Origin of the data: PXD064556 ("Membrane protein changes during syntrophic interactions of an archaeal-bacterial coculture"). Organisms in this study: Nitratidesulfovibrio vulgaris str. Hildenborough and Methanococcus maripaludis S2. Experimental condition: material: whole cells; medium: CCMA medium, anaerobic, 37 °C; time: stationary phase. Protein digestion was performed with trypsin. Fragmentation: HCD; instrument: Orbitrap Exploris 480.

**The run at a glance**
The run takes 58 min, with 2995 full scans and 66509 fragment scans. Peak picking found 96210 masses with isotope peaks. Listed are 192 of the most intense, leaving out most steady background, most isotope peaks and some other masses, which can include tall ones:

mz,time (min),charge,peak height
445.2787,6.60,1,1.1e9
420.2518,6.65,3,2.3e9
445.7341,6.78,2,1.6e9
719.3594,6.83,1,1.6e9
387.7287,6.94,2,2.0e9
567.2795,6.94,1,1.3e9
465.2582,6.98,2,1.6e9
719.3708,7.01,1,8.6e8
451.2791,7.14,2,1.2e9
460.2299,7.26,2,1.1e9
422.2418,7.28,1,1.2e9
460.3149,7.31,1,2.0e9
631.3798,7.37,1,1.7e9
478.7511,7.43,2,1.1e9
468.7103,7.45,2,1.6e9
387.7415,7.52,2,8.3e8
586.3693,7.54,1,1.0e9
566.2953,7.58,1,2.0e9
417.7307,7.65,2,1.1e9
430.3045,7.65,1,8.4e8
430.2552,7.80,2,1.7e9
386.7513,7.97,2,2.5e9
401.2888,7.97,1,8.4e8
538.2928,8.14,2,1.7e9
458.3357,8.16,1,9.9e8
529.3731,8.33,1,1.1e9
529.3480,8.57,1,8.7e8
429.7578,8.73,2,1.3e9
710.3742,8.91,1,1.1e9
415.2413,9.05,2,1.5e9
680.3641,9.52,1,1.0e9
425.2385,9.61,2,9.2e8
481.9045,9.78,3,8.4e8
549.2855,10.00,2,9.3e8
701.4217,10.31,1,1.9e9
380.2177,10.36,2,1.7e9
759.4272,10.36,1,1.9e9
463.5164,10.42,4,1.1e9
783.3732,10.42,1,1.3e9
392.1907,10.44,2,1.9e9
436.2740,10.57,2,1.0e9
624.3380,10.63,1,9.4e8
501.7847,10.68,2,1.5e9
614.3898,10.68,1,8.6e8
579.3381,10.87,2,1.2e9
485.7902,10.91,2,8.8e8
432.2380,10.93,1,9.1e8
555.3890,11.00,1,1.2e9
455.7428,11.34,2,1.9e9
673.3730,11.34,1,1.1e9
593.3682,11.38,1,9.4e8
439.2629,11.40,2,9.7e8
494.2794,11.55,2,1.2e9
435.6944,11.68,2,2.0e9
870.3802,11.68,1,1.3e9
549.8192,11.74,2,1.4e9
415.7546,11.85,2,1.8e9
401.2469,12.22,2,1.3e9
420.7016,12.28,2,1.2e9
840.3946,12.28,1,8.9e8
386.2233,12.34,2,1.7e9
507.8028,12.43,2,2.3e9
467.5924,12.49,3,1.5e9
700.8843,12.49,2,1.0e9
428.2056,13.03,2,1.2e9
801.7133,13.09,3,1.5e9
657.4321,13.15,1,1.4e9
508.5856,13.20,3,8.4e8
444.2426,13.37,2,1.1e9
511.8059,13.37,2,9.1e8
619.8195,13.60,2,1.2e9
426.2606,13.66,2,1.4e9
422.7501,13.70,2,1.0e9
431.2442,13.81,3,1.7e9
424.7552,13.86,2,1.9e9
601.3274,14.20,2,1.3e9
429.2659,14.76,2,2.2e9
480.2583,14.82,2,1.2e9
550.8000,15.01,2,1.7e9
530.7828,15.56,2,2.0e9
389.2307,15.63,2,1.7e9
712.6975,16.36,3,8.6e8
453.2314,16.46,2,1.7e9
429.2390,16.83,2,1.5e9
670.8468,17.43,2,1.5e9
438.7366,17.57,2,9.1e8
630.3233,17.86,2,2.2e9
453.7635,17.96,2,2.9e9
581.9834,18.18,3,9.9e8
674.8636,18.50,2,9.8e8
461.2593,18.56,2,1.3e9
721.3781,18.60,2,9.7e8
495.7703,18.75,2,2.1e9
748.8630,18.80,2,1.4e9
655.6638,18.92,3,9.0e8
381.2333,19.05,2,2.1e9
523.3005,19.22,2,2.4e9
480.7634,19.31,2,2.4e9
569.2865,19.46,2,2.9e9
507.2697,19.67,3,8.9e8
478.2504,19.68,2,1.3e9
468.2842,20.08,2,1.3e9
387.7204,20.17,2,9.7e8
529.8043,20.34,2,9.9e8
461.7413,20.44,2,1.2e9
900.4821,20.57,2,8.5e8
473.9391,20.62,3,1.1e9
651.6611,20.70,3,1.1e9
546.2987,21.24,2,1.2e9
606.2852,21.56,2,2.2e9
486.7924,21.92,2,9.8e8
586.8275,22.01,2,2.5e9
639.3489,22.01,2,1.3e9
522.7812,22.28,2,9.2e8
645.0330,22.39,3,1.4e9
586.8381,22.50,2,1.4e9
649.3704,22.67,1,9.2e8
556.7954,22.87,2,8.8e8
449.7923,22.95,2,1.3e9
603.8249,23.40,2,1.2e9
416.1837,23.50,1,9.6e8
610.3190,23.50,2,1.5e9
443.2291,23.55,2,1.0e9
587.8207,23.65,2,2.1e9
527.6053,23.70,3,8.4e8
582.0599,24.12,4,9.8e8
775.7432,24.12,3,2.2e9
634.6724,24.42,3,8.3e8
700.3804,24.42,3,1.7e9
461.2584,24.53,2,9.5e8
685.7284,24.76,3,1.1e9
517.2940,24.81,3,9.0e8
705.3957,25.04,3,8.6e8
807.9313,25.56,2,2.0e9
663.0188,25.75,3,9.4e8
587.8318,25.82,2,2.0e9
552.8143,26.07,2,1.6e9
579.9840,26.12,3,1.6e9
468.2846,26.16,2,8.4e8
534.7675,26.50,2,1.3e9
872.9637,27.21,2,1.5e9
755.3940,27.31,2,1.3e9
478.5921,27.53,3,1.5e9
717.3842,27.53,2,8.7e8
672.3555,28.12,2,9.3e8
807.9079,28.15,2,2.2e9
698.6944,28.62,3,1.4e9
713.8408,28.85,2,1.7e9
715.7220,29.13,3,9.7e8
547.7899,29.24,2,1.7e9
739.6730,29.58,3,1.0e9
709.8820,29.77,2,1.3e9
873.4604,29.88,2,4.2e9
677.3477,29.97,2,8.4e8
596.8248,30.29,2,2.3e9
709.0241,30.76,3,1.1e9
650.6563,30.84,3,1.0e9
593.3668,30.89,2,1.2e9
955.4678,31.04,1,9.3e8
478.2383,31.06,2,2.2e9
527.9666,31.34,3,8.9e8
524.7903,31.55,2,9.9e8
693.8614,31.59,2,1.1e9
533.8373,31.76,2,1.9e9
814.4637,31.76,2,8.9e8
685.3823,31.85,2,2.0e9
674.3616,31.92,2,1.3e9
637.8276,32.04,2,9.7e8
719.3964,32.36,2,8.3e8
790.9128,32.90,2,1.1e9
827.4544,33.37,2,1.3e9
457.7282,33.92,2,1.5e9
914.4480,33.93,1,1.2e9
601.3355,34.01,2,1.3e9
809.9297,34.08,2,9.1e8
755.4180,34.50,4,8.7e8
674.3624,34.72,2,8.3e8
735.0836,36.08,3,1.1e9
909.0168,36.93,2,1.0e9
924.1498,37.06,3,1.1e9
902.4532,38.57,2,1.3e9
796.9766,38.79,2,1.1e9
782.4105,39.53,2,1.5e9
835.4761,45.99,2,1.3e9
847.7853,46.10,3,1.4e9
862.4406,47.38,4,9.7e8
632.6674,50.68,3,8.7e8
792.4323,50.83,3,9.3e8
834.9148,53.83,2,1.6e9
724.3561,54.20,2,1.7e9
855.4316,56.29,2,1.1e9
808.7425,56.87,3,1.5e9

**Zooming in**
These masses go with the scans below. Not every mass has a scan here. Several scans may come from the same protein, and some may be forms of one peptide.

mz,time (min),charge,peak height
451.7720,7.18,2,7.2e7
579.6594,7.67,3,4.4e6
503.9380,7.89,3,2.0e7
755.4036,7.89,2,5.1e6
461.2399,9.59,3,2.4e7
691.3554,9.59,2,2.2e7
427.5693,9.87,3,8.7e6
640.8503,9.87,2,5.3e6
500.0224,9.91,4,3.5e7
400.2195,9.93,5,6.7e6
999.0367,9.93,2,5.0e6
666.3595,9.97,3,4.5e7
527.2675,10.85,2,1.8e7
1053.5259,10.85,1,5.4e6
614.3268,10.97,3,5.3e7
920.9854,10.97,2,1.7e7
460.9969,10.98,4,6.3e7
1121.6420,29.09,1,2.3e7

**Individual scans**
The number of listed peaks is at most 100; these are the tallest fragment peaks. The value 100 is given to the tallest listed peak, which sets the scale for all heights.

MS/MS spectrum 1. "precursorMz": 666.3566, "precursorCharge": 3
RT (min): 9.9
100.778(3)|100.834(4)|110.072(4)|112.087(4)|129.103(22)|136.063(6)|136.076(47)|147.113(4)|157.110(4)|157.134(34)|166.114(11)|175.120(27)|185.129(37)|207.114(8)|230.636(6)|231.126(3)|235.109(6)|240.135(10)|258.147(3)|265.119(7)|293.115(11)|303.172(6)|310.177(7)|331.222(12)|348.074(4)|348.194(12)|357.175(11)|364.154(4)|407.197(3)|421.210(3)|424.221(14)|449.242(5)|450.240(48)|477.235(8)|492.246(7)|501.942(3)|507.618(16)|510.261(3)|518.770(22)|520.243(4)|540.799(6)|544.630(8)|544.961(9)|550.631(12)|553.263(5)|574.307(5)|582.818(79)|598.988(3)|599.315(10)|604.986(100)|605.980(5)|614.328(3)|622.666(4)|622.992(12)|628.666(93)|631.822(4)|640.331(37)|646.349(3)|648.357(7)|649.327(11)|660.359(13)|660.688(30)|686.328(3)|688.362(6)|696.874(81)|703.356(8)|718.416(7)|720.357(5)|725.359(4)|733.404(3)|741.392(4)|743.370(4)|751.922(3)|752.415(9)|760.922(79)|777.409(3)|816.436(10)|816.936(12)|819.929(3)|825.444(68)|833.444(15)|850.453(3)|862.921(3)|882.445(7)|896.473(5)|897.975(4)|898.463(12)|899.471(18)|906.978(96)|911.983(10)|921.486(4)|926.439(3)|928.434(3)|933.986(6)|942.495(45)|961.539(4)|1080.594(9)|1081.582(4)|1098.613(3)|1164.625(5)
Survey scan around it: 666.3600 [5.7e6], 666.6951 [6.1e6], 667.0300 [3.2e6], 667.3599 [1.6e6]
Assigned peaks:
175.120,y1 +R
331.222,y2 +R
166.114,y2++
230.636,y3++ +E
703.356,y5 +NE
899.471,y7 +PV
450.240,y7++
518.770,y8++ +H
1164.625,y9 +K
582.818,y9++
640.331,y10++ +D
696.874,y11++ +L
760.922,y12++ +K
825.444,y13++ +E
550.631,y13+++
906.978,y14++ +Y
604.986,y14+++
942.495,y15++ +A
628.666,y15+++
185.129,b2 +IA
348.194,b3 +Y
477.235,b4 +E
303.172,b5++ +K
718.416,b6 +L
833.444,b7 +D
961.539,b8 +K
911.983,b15++
157.110,y1-H2O
686.328,y5-NH3
882.445,y7-NH3
510.261,y8-NH3++
574.307,y9-NH3++
631.822,y10-NH3++
688.362,y11-NH3++
751.922,y12-H2O++
752.415,y12-NH3++
816.436,y13-H2O++
816.936,y13-NH3++
897.975,y14-H2O++
898.463,y14-NH3++
933.986,y15-NH3++
1080.594,b9-H2O
1081.582,b9-NH3
540.799,b9-H2O++
157.134,a2
449.242,a4
660.359,prec-H2O+++
660.688,prec-NH3+++
207.114,internal-AY-CO
235.109,internal-AY
240.135,internal-EK-H2O
258.147,internal-EK
265.119,internal-YE-CO
293.115,internal-YE
364.154,internal-AYE
421.210,internal-YEK
492.246,internal-AYEK
725.359,internal-PVNEER
110.072,immonium H
112.087,immonium R-NH3
136.076,immonium Y
Ranking:
1) IAYEKLDKHPVNEERR (90%)
Protein: 2,3-bisphosphoglycerate-independent phosphoglycerate mutase (apgM, Q6LXB3, Methanococcus maripaludis)

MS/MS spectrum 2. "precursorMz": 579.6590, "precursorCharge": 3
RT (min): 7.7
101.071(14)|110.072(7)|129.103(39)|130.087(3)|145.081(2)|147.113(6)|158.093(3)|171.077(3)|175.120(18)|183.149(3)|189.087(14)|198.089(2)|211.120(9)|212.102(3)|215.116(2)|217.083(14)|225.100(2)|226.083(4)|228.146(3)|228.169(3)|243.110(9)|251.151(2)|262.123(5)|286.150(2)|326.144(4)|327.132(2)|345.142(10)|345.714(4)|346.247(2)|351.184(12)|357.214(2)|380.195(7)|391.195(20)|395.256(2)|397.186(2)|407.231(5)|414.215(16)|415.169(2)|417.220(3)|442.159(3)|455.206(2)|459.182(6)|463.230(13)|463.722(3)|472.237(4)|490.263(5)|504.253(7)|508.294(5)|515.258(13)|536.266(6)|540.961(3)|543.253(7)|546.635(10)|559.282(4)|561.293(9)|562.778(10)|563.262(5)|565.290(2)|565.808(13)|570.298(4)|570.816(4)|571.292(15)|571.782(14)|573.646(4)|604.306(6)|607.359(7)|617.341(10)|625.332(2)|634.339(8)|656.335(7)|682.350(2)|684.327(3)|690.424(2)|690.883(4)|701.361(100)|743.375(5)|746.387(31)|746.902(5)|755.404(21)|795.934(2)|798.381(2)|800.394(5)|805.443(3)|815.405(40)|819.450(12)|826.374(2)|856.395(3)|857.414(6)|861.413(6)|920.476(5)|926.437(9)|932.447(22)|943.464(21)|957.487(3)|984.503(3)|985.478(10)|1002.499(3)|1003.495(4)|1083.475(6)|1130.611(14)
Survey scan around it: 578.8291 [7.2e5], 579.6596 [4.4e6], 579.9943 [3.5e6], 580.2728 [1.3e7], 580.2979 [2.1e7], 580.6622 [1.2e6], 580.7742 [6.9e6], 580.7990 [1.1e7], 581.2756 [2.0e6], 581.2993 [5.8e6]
Assigned peaks:
147.113,y1 +K
346.247,y3 +AK
690.424,y6 +SKE
345.714,y6++
805.443,y7 +D
920.476,y8 +D
1130.611,y10 +PL
565.808,y10++
634.339,y11++ +H
690.883,y12++ +I
755.404,y13++ +E
819.450,y14++ +K
546.635,y14+++
228.169,b2 +VK
357.214,b3 +E
607.359,b5 +IH
795.934,b14++
129.103,y1-H2O
130.087,y1-NH3
625.332,y11-H2O++
746.387,y13-H2O++
559.282,b10-NH3++
110.072,immonium H
Ranking:
1) VKEIHPLDDSKEAKK (99%)
Protein: 2,3-bisphosphoglycerate-independent phosphoglycerate mutase (apgM, Q6LXB3, Methanococcus maripaludis)
Likely interfering peptide: ARADELSGGQR (2+), giving y1 175.120, b2 228.146, b4 414.215, y4 417.220, y5 504.253, b5 543.253, y6 617.341, b6 656.335, b7 743.375, b8 800.394, b9 857.414, y8 861.413, y9 932.447, b10 985.478

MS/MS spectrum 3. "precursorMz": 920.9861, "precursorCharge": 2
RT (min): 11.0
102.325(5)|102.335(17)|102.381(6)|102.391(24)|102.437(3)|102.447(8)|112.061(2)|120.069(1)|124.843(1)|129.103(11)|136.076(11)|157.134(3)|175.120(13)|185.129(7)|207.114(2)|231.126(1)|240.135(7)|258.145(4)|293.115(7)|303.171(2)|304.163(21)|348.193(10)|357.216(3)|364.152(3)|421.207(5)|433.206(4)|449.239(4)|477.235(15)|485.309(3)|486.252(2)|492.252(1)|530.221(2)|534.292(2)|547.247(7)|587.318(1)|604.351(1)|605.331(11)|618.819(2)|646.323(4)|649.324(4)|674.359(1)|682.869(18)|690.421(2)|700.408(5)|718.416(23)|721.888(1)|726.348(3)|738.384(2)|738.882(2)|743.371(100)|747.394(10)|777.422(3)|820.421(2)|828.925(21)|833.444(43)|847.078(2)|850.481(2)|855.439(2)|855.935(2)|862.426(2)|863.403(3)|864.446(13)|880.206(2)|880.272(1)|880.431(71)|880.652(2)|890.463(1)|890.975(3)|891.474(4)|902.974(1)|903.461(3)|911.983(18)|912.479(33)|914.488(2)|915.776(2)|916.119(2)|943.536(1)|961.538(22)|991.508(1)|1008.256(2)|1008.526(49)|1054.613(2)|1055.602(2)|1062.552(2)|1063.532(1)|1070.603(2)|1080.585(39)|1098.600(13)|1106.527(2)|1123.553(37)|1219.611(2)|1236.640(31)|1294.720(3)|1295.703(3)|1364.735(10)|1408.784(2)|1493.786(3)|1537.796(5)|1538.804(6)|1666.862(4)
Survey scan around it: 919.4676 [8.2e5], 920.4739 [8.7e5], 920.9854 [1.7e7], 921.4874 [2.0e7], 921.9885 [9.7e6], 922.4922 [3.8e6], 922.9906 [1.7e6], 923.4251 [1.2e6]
Relative to scan 1, the neutral mass is about 156.09 Da lighter. The peaks in common include that scan's b2, b3, b4, b6, b7, b8 and y1. Moved by the same mass, divided by the ion's charge: that scan's y7 to 743.371 (y6 here), y9 to 1008.526 (y8 here), y11++ to 618.819 (y10++ here), y12++ to 682.869 (y11++ here), y13++ to 747.394 (y12++ here).
Assigned peaks:
175.120,y1 +R
304.163,y2 +E
433.206,y3 +E
547.247,y4 +N
646.323,y5 +V
743.371,y6 +P
880.431,y7 +H
1008.526,y8 +K
1123.553,y9 +D
1236.640,y10 +L
618.819,y10++
1364.735,y11 +K
682.869,y11++
1493.786,y12 +E
747.394,y12++
828.925,y13++ +Y
864.446,y14++ +A
185.129,b2 +IA
348.193,b3 +Y
477.235,b4 +E
605.331,b5 +K
718.416,b6 +L
833.444,b7 +D
961.538,b8 +K
1098.600,b9 +H
1294.720,b11 +PV
1537.796,b13 +NE
1666.862,b14 +E
530.221,y4-NH3
726.348,y6-NH3
862.426,y7-H2O
863.403,y7-NH3
991.508,y8-NH3
1106.527,y9-NH3
1219.611,y10-NH3
674.359,y11-NH3++
738.384,y12-H2O++
738.882,y12-NH3++
855.439,y14-H2O++
855.935,y14-NH3++
587.318,b5-H2O
700.408,b6-H2O
943.536,b8-H2O
1080.585,b9-H2O
157.134,a2
449.239,a4
690.421,a6
1070.603,a9
911.983,prec-H2O++
912.479,prec-NH3++
240.135,internal-EK-H2O
258.145,internal-EK
293.115,internal-YE
357.216,internal-KLD
364.152,internal-AYE
421.207,internal-YEK
485.309,internal-KLDK
534.292,internal-YEKL
136.076,immonium Y
1538.804,b13 13C
Ranking:
1) IAYEKLDKHPVNEER (99%)
Protein: 2,3-bisphosphoglycerate-independent phosphoglycerate mutase (apgM, Q6LXB3, Methanococcus maripaludis)

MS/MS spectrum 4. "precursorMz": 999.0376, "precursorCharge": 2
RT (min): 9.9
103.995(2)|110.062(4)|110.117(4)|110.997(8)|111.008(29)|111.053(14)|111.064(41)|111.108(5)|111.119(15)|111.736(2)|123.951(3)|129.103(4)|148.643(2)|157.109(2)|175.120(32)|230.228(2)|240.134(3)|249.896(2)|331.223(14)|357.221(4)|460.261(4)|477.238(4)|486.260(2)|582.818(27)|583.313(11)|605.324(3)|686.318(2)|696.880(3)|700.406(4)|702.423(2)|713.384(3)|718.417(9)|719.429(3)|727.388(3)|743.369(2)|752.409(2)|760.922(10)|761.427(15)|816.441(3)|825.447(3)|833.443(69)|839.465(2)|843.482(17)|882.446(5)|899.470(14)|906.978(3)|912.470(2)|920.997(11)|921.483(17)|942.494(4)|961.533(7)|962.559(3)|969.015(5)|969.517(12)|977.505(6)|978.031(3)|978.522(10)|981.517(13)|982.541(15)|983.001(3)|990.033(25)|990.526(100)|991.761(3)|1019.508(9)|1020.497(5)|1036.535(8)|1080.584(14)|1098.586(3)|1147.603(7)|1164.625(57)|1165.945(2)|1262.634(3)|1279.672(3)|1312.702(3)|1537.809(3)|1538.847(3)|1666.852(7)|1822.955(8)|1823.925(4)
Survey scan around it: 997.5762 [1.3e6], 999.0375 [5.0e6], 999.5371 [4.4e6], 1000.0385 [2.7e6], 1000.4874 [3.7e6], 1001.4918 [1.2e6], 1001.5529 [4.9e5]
The same neutral mass as scan 1, in a different charge state and at about the same time. Shared peaks include scan 1's y7, y9, y9++, y11++, y12++, y13++, y14++ and y15++.
Assigned peaks:
175.120,y1 +R
331.223,y2 +R
460.261,y3 +E
899.470,y7
1036.535,y8 +H
1164.625,y9 +K
582.818,y9++
1279.672,y10 +D
696.880,y11++ +L
760.922,y12++ +K
825.447,y13++ +E
906.978,y14++ +Y
942.494,y15++ +A
477.238,b4
605.324,b5 +K
718.417,b6 +L
833.443,b7 +D
961.533,b8 +K
1098.586,b9 +H
1537.809,b13
1666.852,b14 +E
1822.955,b15 +R
157.109,y1-H2O
686.318,y5-NH3
882.446,y7-NH3
1019.508,y8-NH3
1147.603,y9-NH3
1262.634,y10-NH3
752.409,y12-NH3++
816.441,y13-H2O++
700.406,b6-H2O
1080.584,b9-H2O
990.033,prec-H2O++
990.526,prec-NH3++
486.260,internal-EKLD
761.427,y12++ 13C
Ranking:
1) IAYEKLDKHPVNEERR (99%)
Protein: 2,3-bisphosphoglycerate-independent phosphoglycerate mutase (apgM, Q6LXB3, Methanococcus maripaludis)

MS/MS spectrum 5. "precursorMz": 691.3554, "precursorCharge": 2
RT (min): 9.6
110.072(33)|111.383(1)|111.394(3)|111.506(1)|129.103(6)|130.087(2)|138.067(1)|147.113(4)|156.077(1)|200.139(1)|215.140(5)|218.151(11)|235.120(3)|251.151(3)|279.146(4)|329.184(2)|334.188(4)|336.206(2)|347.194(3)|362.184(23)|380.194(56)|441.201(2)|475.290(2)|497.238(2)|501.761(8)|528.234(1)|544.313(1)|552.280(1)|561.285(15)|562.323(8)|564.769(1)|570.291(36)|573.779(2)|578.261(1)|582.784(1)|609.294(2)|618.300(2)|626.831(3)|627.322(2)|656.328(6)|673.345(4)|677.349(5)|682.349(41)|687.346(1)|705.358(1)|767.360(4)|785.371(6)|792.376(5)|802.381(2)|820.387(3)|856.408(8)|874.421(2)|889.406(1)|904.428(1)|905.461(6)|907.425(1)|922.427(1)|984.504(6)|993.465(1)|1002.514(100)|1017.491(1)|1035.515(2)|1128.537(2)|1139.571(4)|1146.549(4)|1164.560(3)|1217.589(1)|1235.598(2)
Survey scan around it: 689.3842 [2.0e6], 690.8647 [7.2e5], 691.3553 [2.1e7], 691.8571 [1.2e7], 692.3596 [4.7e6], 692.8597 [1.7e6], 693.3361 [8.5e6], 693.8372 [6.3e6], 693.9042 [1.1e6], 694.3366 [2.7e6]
Assigned peaks:
147.113,y1 +K
218.151,y2 +A
347.194,y3 +E
475.290,y4 +K
562.323,y5 +S
677.349,y6 +D
792.376,y7 +D
905.461,y8 +L
1002.514,y9 +P
501.761,y9++
1139.571,y10 +H
570.291,y10++
626.831,y11++ +I
380.194,b3 +EIH
705.358,b6 +PLD
820.387,b7 +D
907.425,b8 +S
1035.515,b9 +K
1164.560,b10 +E
582.784,b10++
1235.598,b11 +A
618.300,b11++
129.103,y1-H2O
130.087,y1-NH3
200.139,y2-H2O
329.184,y3-H2O
544.313,y5-H2O
984.504,y9-H2O
561.285,y10-H2O++
362.184,b3-H2O
687.346,b6-H2O
802.381,b7-H2O
889.406,b8-H2O
1146.549,b10-H2O
573.779,b10-H2O++
1217.589,b11-H2O
609.294,b11-H2O++
215.140,a2
682.349,prec-H2O++
235.120,internal-HP
251.151,internal-IH
441.201,internal-PLDD
528.234,internal-PLDDS
656.328,internal-PLDDSK
110.072,immonium H
Ranking:
1) EIHPLDDSKEAK (99%)
Protein: 2,3-bisphosphoglycerate-independent phosphoglycerate mutase (apgM, Q6LXB3, Methanococcus maripaludis)

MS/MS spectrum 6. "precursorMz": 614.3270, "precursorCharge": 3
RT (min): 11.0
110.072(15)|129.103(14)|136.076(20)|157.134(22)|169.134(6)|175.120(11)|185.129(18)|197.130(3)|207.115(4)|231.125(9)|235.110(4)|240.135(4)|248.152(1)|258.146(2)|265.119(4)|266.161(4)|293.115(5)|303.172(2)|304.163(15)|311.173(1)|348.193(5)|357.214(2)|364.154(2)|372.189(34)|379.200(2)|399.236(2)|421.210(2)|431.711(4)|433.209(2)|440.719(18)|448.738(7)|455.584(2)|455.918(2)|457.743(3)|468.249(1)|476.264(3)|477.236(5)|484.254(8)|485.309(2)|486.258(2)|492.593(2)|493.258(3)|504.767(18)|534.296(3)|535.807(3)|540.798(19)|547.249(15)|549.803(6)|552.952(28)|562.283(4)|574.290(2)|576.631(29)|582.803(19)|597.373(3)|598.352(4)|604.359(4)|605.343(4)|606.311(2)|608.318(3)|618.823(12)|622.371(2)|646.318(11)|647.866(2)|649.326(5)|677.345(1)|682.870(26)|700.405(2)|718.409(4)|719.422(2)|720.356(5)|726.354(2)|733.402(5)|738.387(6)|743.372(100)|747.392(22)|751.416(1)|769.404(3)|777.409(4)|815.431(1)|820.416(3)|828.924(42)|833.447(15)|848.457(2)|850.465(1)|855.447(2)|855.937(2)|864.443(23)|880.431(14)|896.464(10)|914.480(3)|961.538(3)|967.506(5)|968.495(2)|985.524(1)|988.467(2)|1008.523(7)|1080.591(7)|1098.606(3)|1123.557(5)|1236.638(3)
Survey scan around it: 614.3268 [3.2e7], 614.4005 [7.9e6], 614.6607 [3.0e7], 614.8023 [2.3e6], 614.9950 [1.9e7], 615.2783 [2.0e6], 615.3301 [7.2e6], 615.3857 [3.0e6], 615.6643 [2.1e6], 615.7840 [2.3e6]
Same neutral mass as scan 3, in a different charge state and at about the same time. Recurring here: that scan's y8, y9, y10, y10++, y11++, y12++, y13++ and y14++.
Assigned peaks:
175.120,y1 +R
304.163,y2 +E
433.209,y3 +E
547.249,y4 +N
646.318,y5 +V
743.372,y6 +P
372.189,y6++
880.431,y7 +H
440.719,y7++
1008.523,y8 +K
504.767,y8++
1123.557,y9 +D
562.283,y9++
1236.638,y10 +L
618.823,y10++
682.870,y11++ +K
747.392,y12++ +E
828.924,y13++ +Y
552.952,y13+++
864.443,y14++ +A
576.631,y14+++
185.129,b2 +IA
348.193,b3 +Y
477.236,b4 +E
303.172,b5++ +K
833.447,b7 +LD
961.538,b8 +K
1098.606,b9 +H
549.803,b9++
647.866,b11++ +PV
769.404,b13++ +NE
431.711,y7-H2O++
738.387,y12-H2O++
820.416,y13-NH3++
855.937,y14-NH3++
700.405,b6-H2O
815.431,b7-H2O
1080.591,b9-H2O
540.798,b9-H2O++
157.134,a2
608.318,prec-H2O+++
169.134,internal-PV-CO
197.130,internal-PV
207.115,internal-AY-CO
235.110,internal-AY
240.135,internal-EK-H2O
258.146,internal-EK
265.119,internal-YE-CO
266.161,internal-KH
293.115,internal-YE
311.173,internal-PVN
357.214,internal-KLD
364.154,internal-AYE
421.210,internal-YEK
485.309,internal-KLDK
486.258,internal-EKLD
534.296,internal-YEKL
110.072,immonium H
136.076,immonium Y
Ranking:
1) IAYEKLDKHPVNEER (99%)
Protein: 2,3-bisphosphoglycerate-independent phosphoglycerate mutase (apgM, Q6LXB3, Methanococcus maripaludis)

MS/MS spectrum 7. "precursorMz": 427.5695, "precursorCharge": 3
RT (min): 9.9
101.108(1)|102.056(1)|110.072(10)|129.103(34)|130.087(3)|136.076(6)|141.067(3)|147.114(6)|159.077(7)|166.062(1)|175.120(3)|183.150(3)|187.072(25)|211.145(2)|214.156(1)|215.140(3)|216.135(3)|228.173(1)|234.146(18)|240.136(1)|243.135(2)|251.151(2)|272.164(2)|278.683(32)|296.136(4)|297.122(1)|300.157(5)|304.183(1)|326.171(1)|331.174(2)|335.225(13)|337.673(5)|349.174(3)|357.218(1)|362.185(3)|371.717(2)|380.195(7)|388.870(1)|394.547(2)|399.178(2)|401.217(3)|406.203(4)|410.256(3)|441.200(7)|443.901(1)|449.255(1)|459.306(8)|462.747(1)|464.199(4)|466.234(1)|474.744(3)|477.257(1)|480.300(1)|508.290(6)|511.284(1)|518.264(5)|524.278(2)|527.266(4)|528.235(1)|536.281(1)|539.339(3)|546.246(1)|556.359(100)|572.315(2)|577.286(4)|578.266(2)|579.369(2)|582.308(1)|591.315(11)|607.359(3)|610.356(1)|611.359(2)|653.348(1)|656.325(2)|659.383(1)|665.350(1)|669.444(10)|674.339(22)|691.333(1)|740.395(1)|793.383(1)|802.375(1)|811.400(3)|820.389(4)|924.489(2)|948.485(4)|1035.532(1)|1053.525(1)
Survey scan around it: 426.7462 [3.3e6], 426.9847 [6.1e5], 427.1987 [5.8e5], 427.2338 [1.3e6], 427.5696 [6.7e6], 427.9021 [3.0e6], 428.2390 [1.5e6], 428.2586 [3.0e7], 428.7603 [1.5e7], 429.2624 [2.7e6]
Against scan 2, this peptide measures about 456.27 Da lighter. Shared peaks include that scan's b2, b3, b5 and y1. Moved by the same mass, divided by the ion's charge: scan 2's y7 to 349.174 (y3 here), y8 to 464.199 (y4 here), y10 to 674.339 (y6 here), y10++ to 337.673 (y6++ here), y11++ to 406.203 (y7++ here).
Assigned peaks:
147.114,y1 +K
234.146,y2 +S
349.174,y3 +D
464.199,y4 +D
577.286,y5 +L
674.339,y6 +P
337.673,y6++
811.400,y7 +H
406.203,y7++
924.489,y8 +I
462.747,y8++
1053.525,y9 +E
527.266,y9++
591.315,y10++ +K
394.547,y10+++
228.173,b2 +VK
357.218,b3 +E
607.359,b5 +IH
304.183,b5++
524.278,b9++
129.103,y1-H2O
130.087,y1-NH3
216.135,y2-H2O
656.325,y6-H2O
793.383,y7-H2O
518.264,y9-H2O++
582.308,y10-H2O++
211.145,b2-NH3
326.171,internal-PLD
362.185,internal-EIH-H2O
380.195,internal-EIH
441.200,internal-PLDD
508.290,internal-KEIH
528.235,internal-PLDDS
101.108,immonium K
102.056,immonium E
110.072,immonium H
Ranking:
1) VKEIHPLDDSK (99%)
Protein: 2,3-bisphosphoglycerate-independent phosphoglycerate mutase (apgM, Q6LXB3, Methanococcus maripaludis)
Likely interfering peptide: GELPGVRK (2+), giving b2 187.072, b3 300.157, y4 459.306, y5 556.359, y6 669.444

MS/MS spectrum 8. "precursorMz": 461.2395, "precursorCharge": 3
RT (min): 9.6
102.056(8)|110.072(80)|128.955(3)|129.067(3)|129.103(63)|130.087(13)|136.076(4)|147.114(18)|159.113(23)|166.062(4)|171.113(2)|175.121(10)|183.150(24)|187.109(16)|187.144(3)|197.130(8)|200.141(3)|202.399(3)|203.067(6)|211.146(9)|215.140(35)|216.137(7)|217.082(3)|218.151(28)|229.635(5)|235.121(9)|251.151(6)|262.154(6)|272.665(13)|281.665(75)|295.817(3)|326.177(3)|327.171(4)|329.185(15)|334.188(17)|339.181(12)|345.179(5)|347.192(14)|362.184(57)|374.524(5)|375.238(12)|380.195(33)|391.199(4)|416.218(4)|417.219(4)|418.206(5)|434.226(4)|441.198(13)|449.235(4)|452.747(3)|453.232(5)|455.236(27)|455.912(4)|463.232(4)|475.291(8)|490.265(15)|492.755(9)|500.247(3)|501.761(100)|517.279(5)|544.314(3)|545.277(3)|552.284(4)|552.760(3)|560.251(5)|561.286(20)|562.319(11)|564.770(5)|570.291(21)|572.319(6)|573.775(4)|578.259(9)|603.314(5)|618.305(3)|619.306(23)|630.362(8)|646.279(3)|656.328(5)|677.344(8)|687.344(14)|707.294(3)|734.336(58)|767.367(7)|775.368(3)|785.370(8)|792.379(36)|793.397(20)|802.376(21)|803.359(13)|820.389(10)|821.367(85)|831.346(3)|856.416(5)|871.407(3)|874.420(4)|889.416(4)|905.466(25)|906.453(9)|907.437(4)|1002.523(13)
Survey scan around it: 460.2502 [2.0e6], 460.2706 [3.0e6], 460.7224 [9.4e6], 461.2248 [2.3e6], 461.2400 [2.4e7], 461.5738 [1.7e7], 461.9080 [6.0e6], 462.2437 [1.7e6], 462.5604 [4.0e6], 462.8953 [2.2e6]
The same neutral mass as scan 5, at another charge and at about the same time. The peaks in common include scan 5's y4, y5, y6, y7, y8, y9, y9++ and y10++.
Assigned peaks:
147.114,y1 +K
218.151,y2 +A
347.192,y3 +E
475.291,y4 +K
562.319,y5 +S
281.665,y5++
677.344,y6 +D
339.181,y6++
792.379,y7 +D
905.466,y8 +L
453.232,y8++
1002.523,y9 +P
501.761,y9++
570.291,y10++ +H
380.195,b3 +EIH
820.389,b7
907.437,b8 +S
618.305,b11++ +KEA
129.103,y1-H2O
130.087,y1-NH3
200.141,y2-H2O
329.185,y3-H2O
229.635,y4-NH3++
544.314,y5-H2O
492.755,y9-H2O++
561.286,y10-H2O++
362.184,b3-H2O
572.319,b5-H2O
687.344,b6-H2O
802.376,b7-H2O
889.416,b8-H2O
573.775,b10-H2O++
102.056,a1
215.140,a2
455.236,prec-H2O+++
183.150,internal-PL-CO
203.067,internal-DS
211.146,internal-PL
216.137,internal-SK
235.121,internal-HP
251.151,internal-IH
345.179,internal-SKE
416.218,internal-SKEA
441.198,internal-PLDD
463.232,internal-HPLD
656.328,internal-PLDDSK
110.072,immonium H
Ranking:
1) EIHPLDDSKEAK (99%)
Protein: 2,3-bisphosphoglycerate-independent phosphoglycerate mutase (apgM, Q6LXB3, Methanococcus maripaludis)
Likely interfering peptide: VSDEDISR (2+), giving y1 175.121, b2 187.109, y2 262.154, y3 375.238, y4 490.265, y5 619.306, y6 734.336, y7 821.367

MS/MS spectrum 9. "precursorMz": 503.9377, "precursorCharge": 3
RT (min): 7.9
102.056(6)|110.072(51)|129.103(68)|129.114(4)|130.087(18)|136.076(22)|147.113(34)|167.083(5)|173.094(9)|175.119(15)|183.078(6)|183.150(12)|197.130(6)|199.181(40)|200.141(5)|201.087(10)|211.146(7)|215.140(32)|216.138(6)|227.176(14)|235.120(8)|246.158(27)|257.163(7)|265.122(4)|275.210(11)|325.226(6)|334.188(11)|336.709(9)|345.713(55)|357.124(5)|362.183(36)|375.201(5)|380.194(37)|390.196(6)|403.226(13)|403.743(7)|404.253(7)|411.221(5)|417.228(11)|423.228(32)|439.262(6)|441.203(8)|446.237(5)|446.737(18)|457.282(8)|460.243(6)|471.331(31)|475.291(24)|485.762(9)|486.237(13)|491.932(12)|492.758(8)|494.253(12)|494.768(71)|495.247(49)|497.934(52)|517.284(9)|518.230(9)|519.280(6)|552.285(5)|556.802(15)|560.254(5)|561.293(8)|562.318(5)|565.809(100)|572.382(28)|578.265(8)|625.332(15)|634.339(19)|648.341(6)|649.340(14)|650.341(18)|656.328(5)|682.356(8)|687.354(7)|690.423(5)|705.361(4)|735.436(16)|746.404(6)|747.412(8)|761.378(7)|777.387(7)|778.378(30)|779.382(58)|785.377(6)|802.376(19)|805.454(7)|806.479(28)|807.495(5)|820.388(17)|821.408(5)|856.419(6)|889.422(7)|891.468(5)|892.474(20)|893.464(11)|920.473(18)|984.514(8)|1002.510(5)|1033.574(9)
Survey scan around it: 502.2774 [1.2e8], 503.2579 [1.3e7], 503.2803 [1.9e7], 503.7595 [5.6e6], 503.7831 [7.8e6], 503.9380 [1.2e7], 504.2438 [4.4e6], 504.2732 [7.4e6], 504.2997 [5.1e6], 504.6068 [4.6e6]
Compared with scan 8, the neutral mass is about 128.09 Da heavier. Recurring here: scan 8's b3, b7 and y1. Moved by the same mass, divided by the ion's charge: that scan's b11++ to 682.356 (b12++ here), y3 to 475.291 (y4 here), y5 to 690.423 (y6 here), y5++ to 345.713 (y6++ here), y6 to 805.454 (y7 here).
Assigned peaks:
147.113,y1 +K
275.210,y2 +K
475.291,y4 +EA
690.423,y6 +SK
345.713,y6++
805.454,y7 +D
403.226,y7++
920.473,y8 +D
517.284,y9++ +L
565.809,y10++ +P
634.339,y11++ +H
423.228,y11+++
380.194,b3 +EIH
705.361,b6 +PLD
820.388,b7 +D
682.356,b12++
129.103,y1-H2O
130.087,y1-NH3
457.282,y4-H2O
336.709,y6-H2O++
556.802,y10-H2O++
625.332,y11-H2O++
362.183,b3-H2O
687.354,b6-H2O
802.376,b7-H2O
102.056,a1
215.140,a2
497.934,prec-H2O+++
441.203,internal-PLDD
656.328,internal-PLDDSK
110.072,immonium H
Ranking:
1) EIHPLDDSKEAKK (99%)
Protein: 2,3-bisphosphoglycerate-independent phosphoglycerate mutase (apgM, Q6LXB3, Methanococcus maripaludis)

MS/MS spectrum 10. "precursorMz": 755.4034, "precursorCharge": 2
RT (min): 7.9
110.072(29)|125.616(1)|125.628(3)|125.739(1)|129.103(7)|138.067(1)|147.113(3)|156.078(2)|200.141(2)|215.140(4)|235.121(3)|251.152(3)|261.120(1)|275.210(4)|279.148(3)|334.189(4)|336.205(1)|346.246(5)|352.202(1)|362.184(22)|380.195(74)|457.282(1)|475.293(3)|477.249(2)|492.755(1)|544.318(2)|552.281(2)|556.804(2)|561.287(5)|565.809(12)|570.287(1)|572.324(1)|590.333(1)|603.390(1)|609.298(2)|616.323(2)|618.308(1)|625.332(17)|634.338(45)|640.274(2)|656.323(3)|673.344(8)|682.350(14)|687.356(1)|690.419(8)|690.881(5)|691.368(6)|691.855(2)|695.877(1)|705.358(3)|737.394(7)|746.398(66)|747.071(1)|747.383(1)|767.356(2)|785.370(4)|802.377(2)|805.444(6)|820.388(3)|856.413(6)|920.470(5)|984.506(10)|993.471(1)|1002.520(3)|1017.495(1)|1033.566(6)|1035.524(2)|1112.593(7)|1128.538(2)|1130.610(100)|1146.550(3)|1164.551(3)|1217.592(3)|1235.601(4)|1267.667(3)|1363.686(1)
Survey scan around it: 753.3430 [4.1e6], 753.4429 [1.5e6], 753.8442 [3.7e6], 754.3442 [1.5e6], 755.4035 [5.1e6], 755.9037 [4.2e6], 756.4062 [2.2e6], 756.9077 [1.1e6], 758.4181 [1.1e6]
The same neutral mass as scan 9, in a different charge state and at about the same time. The peaks in common include that scan's y1, y2, y4, y6, y7, y8, y10++ and y11++.
Assigned peaks:
147.113,y1 +K
275.210,y2 +K
346.246,y3 +A
475.293,y4 +E
603.390,y5 +K
690.419,y6 +S
805.444,y7 +D
920.470,y8 +D
1033.566,y9 +L
1130.610,y10 +P
565.809,y10++
1267.667,y11 +H
634.338,y11++
690.881,y12++ +I
380.195,b3 +EIH
477.249,b4 +P
590.333,b5 +L
705.358,b6 +D
820.388,b7 +D
1035.524,b9 +SK
1164.551,b10 +E
1235.601,b11 +A
618.308,b11++
1363.686,b12 +K
682.350,b12++
129.103,y1-H2O
457.282,y4-H2O
1112.593,y10-H2O
556.804,y10-H2O++
625.332,y11-H2O++
362.184,b3-H2O
572.324,b5-H2O
687.356,b6-H2O
802.377,b7-H2O
1017.495,b9-H2O
1146.550,b10-H2O
1217.592,b11-H2O
609.298,b11-H2O++
673.344,b12-H2O++
215.140,a2
352.202,a3
746.398,prec-H2O++
200.141,internal-AK
235.121,internal-HP
251.152,internal-IH
110.072,immonium H
Ranking:
1) EIHPLDDSKEAKK (99%)
Protein: 2,3-bisphosphoglycerate-independent phosphoglycerate mutase (apgM, Q6LXB3, Methanococcus maripaludis)

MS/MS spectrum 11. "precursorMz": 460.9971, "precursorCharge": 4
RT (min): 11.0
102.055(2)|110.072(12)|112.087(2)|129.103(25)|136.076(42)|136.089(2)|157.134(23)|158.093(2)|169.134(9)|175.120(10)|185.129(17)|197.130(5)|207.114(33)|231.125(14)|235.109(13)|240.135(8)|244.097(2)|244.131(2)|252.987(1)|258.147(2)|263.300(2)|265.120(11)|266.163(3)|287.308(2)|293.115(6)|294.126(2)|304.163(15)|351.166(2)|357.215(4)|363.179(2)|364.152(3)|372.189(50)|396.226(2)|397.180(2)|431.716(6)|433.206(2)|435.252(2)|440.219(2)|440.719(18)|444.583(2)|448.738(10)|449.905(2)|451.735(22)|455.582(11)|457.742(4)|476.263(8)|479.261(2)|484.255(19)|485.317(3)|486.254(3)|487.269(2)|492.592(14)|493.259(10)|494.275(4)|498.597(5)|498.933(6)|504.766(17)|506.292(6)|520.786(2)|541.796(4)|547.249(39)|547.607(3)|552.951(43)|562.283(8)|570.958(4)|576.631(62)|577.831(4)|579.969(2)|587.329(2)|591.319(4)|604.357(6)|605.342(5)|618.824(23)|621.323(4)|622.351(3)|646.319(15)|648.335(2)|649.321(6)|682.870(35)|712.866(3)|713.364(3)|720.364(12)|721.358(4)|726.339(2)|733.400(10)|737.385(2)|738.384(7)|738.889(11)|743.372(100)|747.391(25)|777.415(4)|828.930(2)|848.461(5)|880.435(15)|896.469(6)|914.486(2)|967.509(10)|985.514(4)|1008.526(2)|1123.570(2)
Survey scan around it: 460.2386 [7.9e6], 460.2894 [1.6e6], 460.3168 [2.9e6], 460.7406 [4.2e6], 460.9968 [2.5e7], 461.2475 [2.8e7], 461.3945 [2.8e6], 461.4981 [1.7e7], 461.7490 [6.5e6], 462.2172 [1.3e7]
The same neutral mass as scan 6, at another charge and at about the same time. The peaks in common include scan 6's y8++, y9++, y10++, y11++, y12++, y13++, y13+++ and y14+++.
Assigned peaks:
175.120,y1 +R
304.163,y2 +E
433.206,y3 +E
547.249,y4 +N
646.319,y5 +V
743.372,y6 +P
372.189,y6++
880.435,y7 +H
440.719,y7++
1008.526,y8 +K
504.766,y8++
562.283,y9++ +D
618.824,y10++ +L
682.870,y11++ +K
455.582,y11+++
747.391,y12++ +E
498.597,y12+++
828.930,y13++ +Y
552.951,y13+++
576.631,y14+++ +A
185.129,b2 +IA
158.093,y1-NH3
265.120,y4-H2O++
726.339,y6-NH3
431.716,y7-H2O++
738.384,y12-H2O++
157.134,a2
169.134,internal-PV-CO
197.130,internal-PV
207.114,internal-AY-CO
235.109,internal-AY
240.135,internal-EK-H2O
244.131,internal-DK
258.147,internal-EK
266.163,internal-KH
293.115,internal-YE
357.215,internal-KLD
364.152,internal-AYE
440.219,internal-PVNE
486.254,internal-EKLD
494.275,internal-LDKH
102.055,immonium E
110.072,immonium H
112.087,immonium R-NH3
136.076,immonium Y
498.933,y12+++ 13C
738.889,y12-H2O++ 13C
Ranking:
1) IAYEKLDKHPVNEER (99%)
Protein: 2,3-bisphosphoglycerate-independent phosphoglycerate mutase (apgM, Q6LXB3, Methanococcus maripaludis)

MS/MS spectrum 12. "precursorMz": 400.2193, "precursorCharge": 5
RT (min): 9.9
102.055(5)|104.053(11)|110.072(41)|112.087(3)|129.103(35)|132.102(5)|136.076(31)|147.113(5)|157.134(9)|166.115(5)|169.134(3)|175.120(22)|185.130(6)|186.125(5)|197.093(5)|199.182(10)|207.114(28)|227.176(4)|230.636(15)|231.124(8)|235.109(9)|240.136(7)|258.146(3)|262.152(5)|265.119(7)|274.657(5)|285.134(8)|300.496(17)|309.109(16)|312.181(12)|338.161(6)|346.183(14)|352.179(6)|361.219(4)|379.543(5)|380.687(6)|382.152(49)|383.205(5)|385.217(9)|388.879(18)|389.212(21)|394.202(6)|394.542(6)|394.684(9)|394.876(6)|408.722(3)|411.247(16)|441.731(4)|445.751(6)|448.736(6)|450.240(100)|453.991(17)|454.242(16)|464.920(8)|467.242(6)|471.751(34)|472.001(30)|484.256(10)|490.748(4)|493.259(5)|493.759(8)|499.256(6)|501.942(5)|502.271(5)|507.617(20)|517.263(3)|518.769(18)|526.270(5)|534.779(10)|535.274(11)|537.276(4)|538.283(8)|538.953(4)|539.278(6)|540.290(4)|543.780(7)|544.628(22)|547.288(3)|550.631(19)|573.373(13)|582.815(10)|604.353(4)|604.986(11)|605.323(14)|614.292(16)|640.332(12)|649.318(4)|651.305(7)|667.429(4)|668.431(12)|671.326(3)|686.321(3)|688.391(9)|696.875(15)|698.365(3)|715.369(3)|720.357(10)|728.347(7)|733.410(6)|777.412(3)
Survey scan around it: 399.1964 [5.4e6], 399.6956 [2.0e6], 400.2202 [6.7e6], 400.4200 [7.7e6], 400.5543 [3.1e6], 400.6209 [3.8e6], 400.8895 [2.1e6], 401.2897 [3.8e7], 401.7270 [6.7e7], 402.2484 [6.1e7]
The same neutral mass as scan 4, at another charge and at about the same time. The peaks in common include scan 4's y1, y9++ and y11++.
Assigned peaks:
175.120,y1 +R
166.115,y2++ +R
230.636,y3++ +E
352.179,y5++ +NE
450.240,y7++ +PV
300.496,y7+++
518.769,y8++ +H
346.183,y8+++
582.815,y9++ +K
388.879,y9+++
640.332,y10++ +D
696.875,y11++ +L
464.920,y11+++
507.617,y12+++ +K
550.631,y13+++ +E
604.986,y14+++ +Y
185.130,b2 +IA
686.321,y5-NH3
441.731,y7-NH3++
157.134,a2
102.055,immonium E
110.072,immonium H
112.087,immonium R-NH3
136.076,immonium Y
389.212,y9+++ 13C
605.323,y14+++ 13C
Ranking:
1) IAYEKLDKHPVNEERR (99%)
Protein: 2,3-bisphosphoglycerate-independent phosphoglycerate mutase (apgM, Q6LXB3, Methanococcus maripaludis)

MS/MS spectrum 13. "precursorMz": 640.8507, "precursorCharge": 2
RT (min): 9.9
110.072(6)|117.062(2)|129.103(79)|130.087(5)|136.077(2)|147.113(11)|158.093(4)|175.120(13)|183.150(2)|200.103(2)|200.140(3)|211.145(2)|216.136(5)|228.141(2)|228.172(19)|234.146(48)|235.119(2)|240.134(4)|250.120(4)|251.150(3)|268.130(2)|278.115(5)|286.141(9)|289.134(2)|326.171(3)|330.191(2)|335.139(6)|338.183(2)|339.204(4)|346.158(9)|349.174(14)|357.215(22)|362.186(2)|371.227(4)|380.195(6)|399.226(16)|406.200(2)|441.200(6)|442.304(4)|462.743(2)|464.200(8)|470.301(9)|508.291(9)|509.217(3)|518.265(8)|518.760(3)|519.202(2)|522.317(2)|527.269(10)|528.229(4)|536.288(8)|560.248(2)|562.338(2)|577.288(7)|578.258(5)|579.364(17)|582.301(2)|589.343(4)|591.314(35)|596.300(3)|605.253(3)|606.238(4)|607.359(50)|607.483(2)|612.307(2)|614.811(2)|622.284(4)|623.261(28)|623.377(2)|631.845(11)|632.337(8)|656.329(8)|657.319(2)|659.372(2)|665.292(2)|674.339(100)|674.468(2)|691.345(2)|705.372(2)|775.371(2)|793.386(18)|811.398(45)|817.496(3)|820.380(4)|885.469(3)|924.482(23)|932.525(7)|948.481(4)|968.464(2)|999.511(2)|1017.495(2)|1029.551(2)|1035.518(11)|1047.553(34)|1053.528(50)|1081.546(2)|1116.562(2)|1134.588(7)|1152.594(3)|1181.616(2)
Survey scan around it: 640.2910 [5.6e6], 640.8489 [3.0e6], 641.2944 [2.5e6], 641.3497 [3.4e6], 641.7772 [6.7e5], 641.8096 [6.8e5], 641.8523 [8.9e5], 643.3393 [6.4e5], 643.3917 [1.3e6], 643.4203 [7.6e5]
The same neutral mass as scan 7, in a different charge state and at about the same time. Recurring here: scan 7's y6, y7, y7++, y8, y8++, y9, y9++ and y10++.
Assigned peaks:
147.113,y1 +K
234.146,y2 +S
349.174,y3 +D
464.200,y4 +D
577.288,y5 +L
674.339,y6 +P
811.398,y7 +H
406.200,y7++
924.482,y8 +I
462.743,y8++
1053.528,y9 +E
527.269,y9++
1181.616,y10 +K
591.314,y10++
228.172,b2 +VK
357.215,b3 +E
470.301,b4 +I
607.359,b5 +H
817.496,b7 +PL
932.525,b8 +D
1047.553,b9 +D
1134.588,b10 +S
129.103,y1-H2O
130.087,y1-NH3
216.136,y2-H2O
656.329,y6-H2O
793.386,y7-H2O
1035.518,y9-H2O
518.265,y9-H2O++
211.145,b2-NH3
339.204,b3-H2O
589.343,b5-H2O
442.304,a4
579.364,a5
631.845,prec-H2O++
632.337,prec-NH3++
235.119,internal-HP
251.150,internal-IH
326.171,internal-PLD
362.186,internal-EIH-H2O
380.195,internal-EIH
441.200,internal-PLDD
508.291,internal-KEIH
528.229,internal-PLDDS
110.072,immonium H
Ranking:
1) VKEIHPLDDSK (99%)
Protein: 2,3-bisphosphoglycerate-independent phosphoglycerate mutase (apgM, Q6LXB3, Methanococcus maripaludis)

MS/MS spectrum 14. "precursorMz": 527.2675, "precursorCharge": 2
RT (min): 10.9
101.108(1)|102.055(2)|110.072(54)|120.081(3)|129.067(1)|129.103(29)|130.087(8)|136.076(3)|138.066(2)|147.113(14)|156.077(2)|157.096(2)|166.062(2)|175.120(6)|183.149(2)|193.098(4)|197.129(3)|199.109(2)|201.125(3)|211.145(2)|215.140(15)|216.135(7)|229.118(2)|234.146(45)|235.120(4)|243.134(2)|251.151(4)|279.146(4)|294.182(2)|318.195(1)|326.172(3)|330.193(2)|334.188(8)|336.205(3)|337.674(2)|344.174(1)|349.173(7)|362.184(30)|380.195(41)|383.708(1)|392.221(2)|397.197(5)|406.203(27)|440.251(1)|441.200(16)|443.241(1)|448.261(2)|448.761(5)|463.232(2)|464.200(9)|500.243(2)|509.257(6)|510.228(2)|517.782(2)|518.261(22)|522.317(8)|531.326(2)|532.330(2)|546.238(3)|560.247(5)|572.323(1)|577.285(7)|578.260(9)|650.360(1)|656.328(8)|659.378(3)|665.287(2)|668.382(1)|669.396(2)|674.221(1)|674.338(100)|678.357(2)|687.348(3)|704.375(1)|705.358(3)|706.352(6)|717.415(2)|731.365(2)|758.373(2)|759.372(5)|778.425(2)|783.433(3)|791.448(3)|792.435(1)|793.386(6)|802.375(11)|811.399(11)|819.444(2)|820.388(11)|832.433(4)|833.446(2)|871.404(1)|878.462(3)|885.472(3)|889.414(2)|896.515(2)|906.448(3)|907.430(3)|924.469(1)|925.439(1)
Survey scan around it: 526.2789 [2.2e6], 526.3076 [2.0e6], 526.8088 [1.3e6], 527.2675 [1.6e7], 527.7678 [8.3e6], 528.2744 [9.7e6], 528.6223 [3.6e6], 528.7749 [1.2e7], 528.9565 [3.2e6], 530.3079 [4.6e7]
Compared with scan 7, this peptide measures about 227.17 Da lighter. Recurring here: scan 7's y2, y3, y4, y5, y6, y6++, y7 and y7++. Shifted by that mass: that scan's b5 to 380.195 (b3 here).
Assigned peaks:
147.113,y1 +K
234.146,y2 +S
349.173,y3 +D
464.200,y4 +D
577.285,y5 +L
674.338,y6 +P
337.674,y6++
811.399,y7 +H
406.203,y7++
243.134,b2 +EI
380.195,b3 +H
705.358,b6 +PLD
820.388,b7 +D
129.103,y1-H2O
130.087,y1-NH3
216.135,y2-H2O
656.328,y6-H2O
793.386,y7-H2O
397.197,y7-H2O++
362.184,b3-H2O
572.323,b5-H2O
687.348,b6-H2O
344.174,b6-H2O++
802.375,b7-H2O
889.414,b8-H2O
102.055,a1
215.140,a2
518.261,prec-H2O++
183.149,internal-PL-CO
201.125,internal-LD-CO
211.145,internal-PL
229.118,internal-LD
235.120,internal-HP
251.151,internal-IH
326.172,internal-PLD
441.200,internal-PLDD
463.232,internal-HPLD
101.108,immonium K
110.072,immonium H
Ranking:
1) EIHPLDDSK (99%)
Protein: 2,3-bisphosphoglycerate-independent phosphoglycerate mutase (apgM, Q6LXB3, Methanococcus maripaludis)

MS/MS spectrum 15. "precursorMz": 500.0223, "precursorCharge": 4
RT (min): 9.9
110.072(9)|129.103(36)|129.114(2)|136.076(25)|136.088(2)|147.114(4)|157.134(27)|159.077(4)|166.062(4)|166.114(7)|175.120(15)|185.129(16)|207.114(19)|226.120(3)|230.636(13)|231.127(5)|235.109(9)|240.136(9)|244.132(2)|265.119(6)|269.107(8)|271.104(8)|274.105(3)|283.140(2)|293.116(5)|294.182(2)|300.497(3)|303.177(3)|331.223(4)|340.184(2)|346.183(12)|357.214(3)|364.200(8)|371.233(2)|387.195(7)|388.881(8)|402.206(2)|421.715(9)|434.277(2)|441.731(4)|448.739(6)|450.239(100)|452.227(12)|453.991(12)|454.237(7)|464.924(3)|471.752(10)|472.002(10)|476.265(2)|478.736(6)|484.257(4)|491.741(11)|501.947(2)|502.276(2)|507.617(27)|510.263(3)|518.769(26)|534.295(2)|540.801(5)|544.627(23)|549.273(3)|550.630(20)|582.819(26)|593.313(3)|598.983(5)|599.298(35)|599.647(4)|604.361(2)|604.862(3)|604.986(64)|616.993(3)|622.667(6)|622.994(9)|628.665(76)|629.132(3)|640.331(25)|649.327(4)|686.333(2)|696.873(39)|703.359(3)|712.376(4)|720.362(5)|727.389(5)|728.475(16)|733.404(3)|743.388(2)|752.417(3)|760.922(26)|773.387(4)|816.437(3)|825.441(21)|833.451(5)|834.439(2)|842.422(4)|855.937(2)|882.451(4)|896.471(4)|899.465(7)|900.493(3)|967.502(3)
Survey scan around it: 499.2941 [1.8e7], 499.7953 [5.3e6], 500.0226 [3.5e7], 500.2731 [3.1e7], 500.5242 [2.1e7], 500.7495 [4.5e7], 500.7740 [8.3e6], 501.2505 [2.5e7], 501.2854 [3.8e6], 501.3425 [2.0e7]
The same neutral mass as scan 12, at another charge and at about the same time. Shared peaks include that scan's y8+++, y9++, y9+++, y10++, y11++, y12+++, y13+++ and y14+++.
Assigned peaks:
175.120,y1 +R
331.223,y2 +R
166.114,y2++
230.636,y3++ +E
899.465,y7
450.239,y7++
300.497,y7+++
518.769,y8++ +H
346.183,y8+++
582.819,y9++ +K
388.881,y9+++
640.331,y10++ +D
696.873,y11++ +L
760.922,y12++ +K
507.617,y12+++
825.441,y13++ +E
550.630,y13+++
604.986,y14+++ +Y
453.991,y14++++
628.665,y15+++ +A
471.752,y15++++
185.129,b2 +IA
833.451,b7
882.451,y7-NH3
441.731,y7-NH3++
816.437,y13-H2O++
540.801,b9-H2O++
157.134,a2
207.114,internal-AY-CO
235.109,internal-AY
244.132,internal-DK
265.119,internal-YE-CO
293.116,internal-YE
357.214,internal-KLD
371.233,internal-EKL
534.295,internal-YEKL
110.072,immonium H
129.114,immonium R
136.076,immonium Y
472.002,y15++++ 13C
Ranking:
1) IAYEKLDKHPVNEERR (99%)
Protein: 2,3-bisphosphoglycerate-independent phosphoglycerate mutase (apgM, Q6LXB3, Methanococcus maripaludis)
Likely interfering peptide: TGDKFYNR (2+), giving b2 159.077, b3 274.105, y3 452.227, b5 549.273, y4 599.298, y5 727.389, y6 842.422

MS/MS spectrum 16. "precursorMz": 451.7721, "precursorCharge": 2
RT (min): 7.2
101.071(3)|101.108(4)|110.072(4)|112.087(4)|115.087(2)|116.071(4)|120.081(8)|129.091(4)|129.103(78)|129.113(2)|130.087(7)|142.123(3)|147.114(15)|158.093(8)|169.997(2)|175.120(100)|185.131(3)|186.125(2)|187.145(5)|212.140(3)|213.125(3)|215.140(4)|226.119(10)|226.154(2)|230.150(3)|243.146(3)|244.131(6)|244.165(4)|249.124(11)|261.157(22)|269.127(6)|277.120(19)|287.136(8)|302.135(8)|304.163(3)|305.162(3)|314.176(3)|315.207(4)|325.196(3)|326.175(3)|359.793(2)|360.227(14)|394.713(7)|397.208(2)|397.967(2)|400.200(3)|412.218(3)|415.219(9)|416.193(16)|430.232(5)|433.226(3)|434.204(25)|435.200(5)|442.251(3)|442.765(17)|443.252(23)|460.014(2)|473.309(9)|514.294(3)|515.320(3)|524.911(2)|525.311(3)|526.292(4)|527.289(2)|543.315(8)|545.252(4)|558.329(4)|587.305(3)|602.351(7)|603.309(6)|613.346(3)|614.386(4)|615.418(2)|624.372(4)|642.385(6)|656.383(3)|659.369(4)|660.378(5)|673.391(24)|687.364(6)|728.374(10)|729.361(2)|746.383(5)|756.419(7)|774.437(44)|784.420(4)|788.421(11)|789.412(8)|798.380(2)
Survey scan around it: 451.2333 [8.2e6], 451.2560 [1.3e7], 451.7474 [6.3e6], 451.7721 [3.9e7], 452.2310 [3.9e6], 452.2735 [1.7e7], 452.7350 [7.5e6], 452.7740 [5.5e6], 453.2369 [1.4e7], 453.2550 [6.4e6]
Assigned peaks:
147.114,y1 +K
261.157,y2 +N
360.227,y3 +V
473.309,y4 +I
602.351,y5 +E
673.391,y6 +A
774.437,y7 +T
230.150,b2 +KT
430.232,b4 +AE
543.315,b5 +I
642.385,b6 +V
756.419,b7 +N
129.103,y1-H2O
130.087,y1-NH3
243.146,y2-H2O
244.131,y2-NH3
212.140,b2-H2O
213.125,b2-NH3
412.218,b4-H2O
525.311,b5-H2O
526.292,b5-NH3
624.372,b6-H2O
101.108,a1
515.320,a5
614.386,a6
442.765,prec-H2O++
443.252,prec-NH3++
302.135,internal-TAE
415.219,internal-TAEI
Ranking:
1) KTAEIVNK (99%)
Protein: 2,3-bisphosphoglycerate-independent phosphoglycerate mutase (apgM, Q6LXB3, Methanococcus maripaludis)

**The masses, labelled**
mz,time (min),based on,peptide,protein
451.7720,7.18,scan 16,KTAEIVNK,apgM
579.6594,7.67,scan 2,VKEIHPLDDSKEAKK,apgM
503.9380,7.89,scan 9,EIHPLDDSKEAKK,apgM
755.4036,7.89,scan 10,EIHPLDDSKEAKK,apgM
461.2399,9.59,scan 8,EIHPLDDSKEAK,apgM
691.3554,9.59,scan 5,EIHPLDDSKEAK,apgM
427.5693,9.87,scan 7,VKEIHPLDDSK,apgM
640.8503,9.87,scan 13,VKEIHPLDDSK,apgM
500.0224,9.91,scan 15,IAYEKLDKHPVNEERR,apgM
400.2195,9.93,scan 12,IAYEKLDKHPVNEERR,apgM
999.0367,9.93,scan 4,IAYEKLDKHPVNEERR,apgM
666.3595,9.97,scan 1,IAYEKLDKHPVNEERR,apgM
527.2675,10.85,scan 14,EIHPLDDSK,apgM
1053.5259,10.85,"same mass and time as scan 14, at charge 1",EIHPLDDSK,apgM
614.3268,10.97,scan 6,IAYEKLDKHPVNEER,apgM
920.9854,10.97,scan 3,IAYEKLDKHPVNEER,apgM
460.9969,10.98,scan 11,IAYEKLDKHPVNEER,apgM
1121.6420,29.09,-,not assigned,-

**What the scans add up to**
- Scans 1, 2, 3, 4, 5, 6, 7, 8, 9, 10, 11, 12, 13, 14, 15 and 16: 8 peptides of 2,3-bisphosphoglycerate-independent phosphoglycerate mutase (apgM, Q6LXB3, Methanococcus maripaludis). These scans cover residues 168-189 and 193-208 of its 406 residues.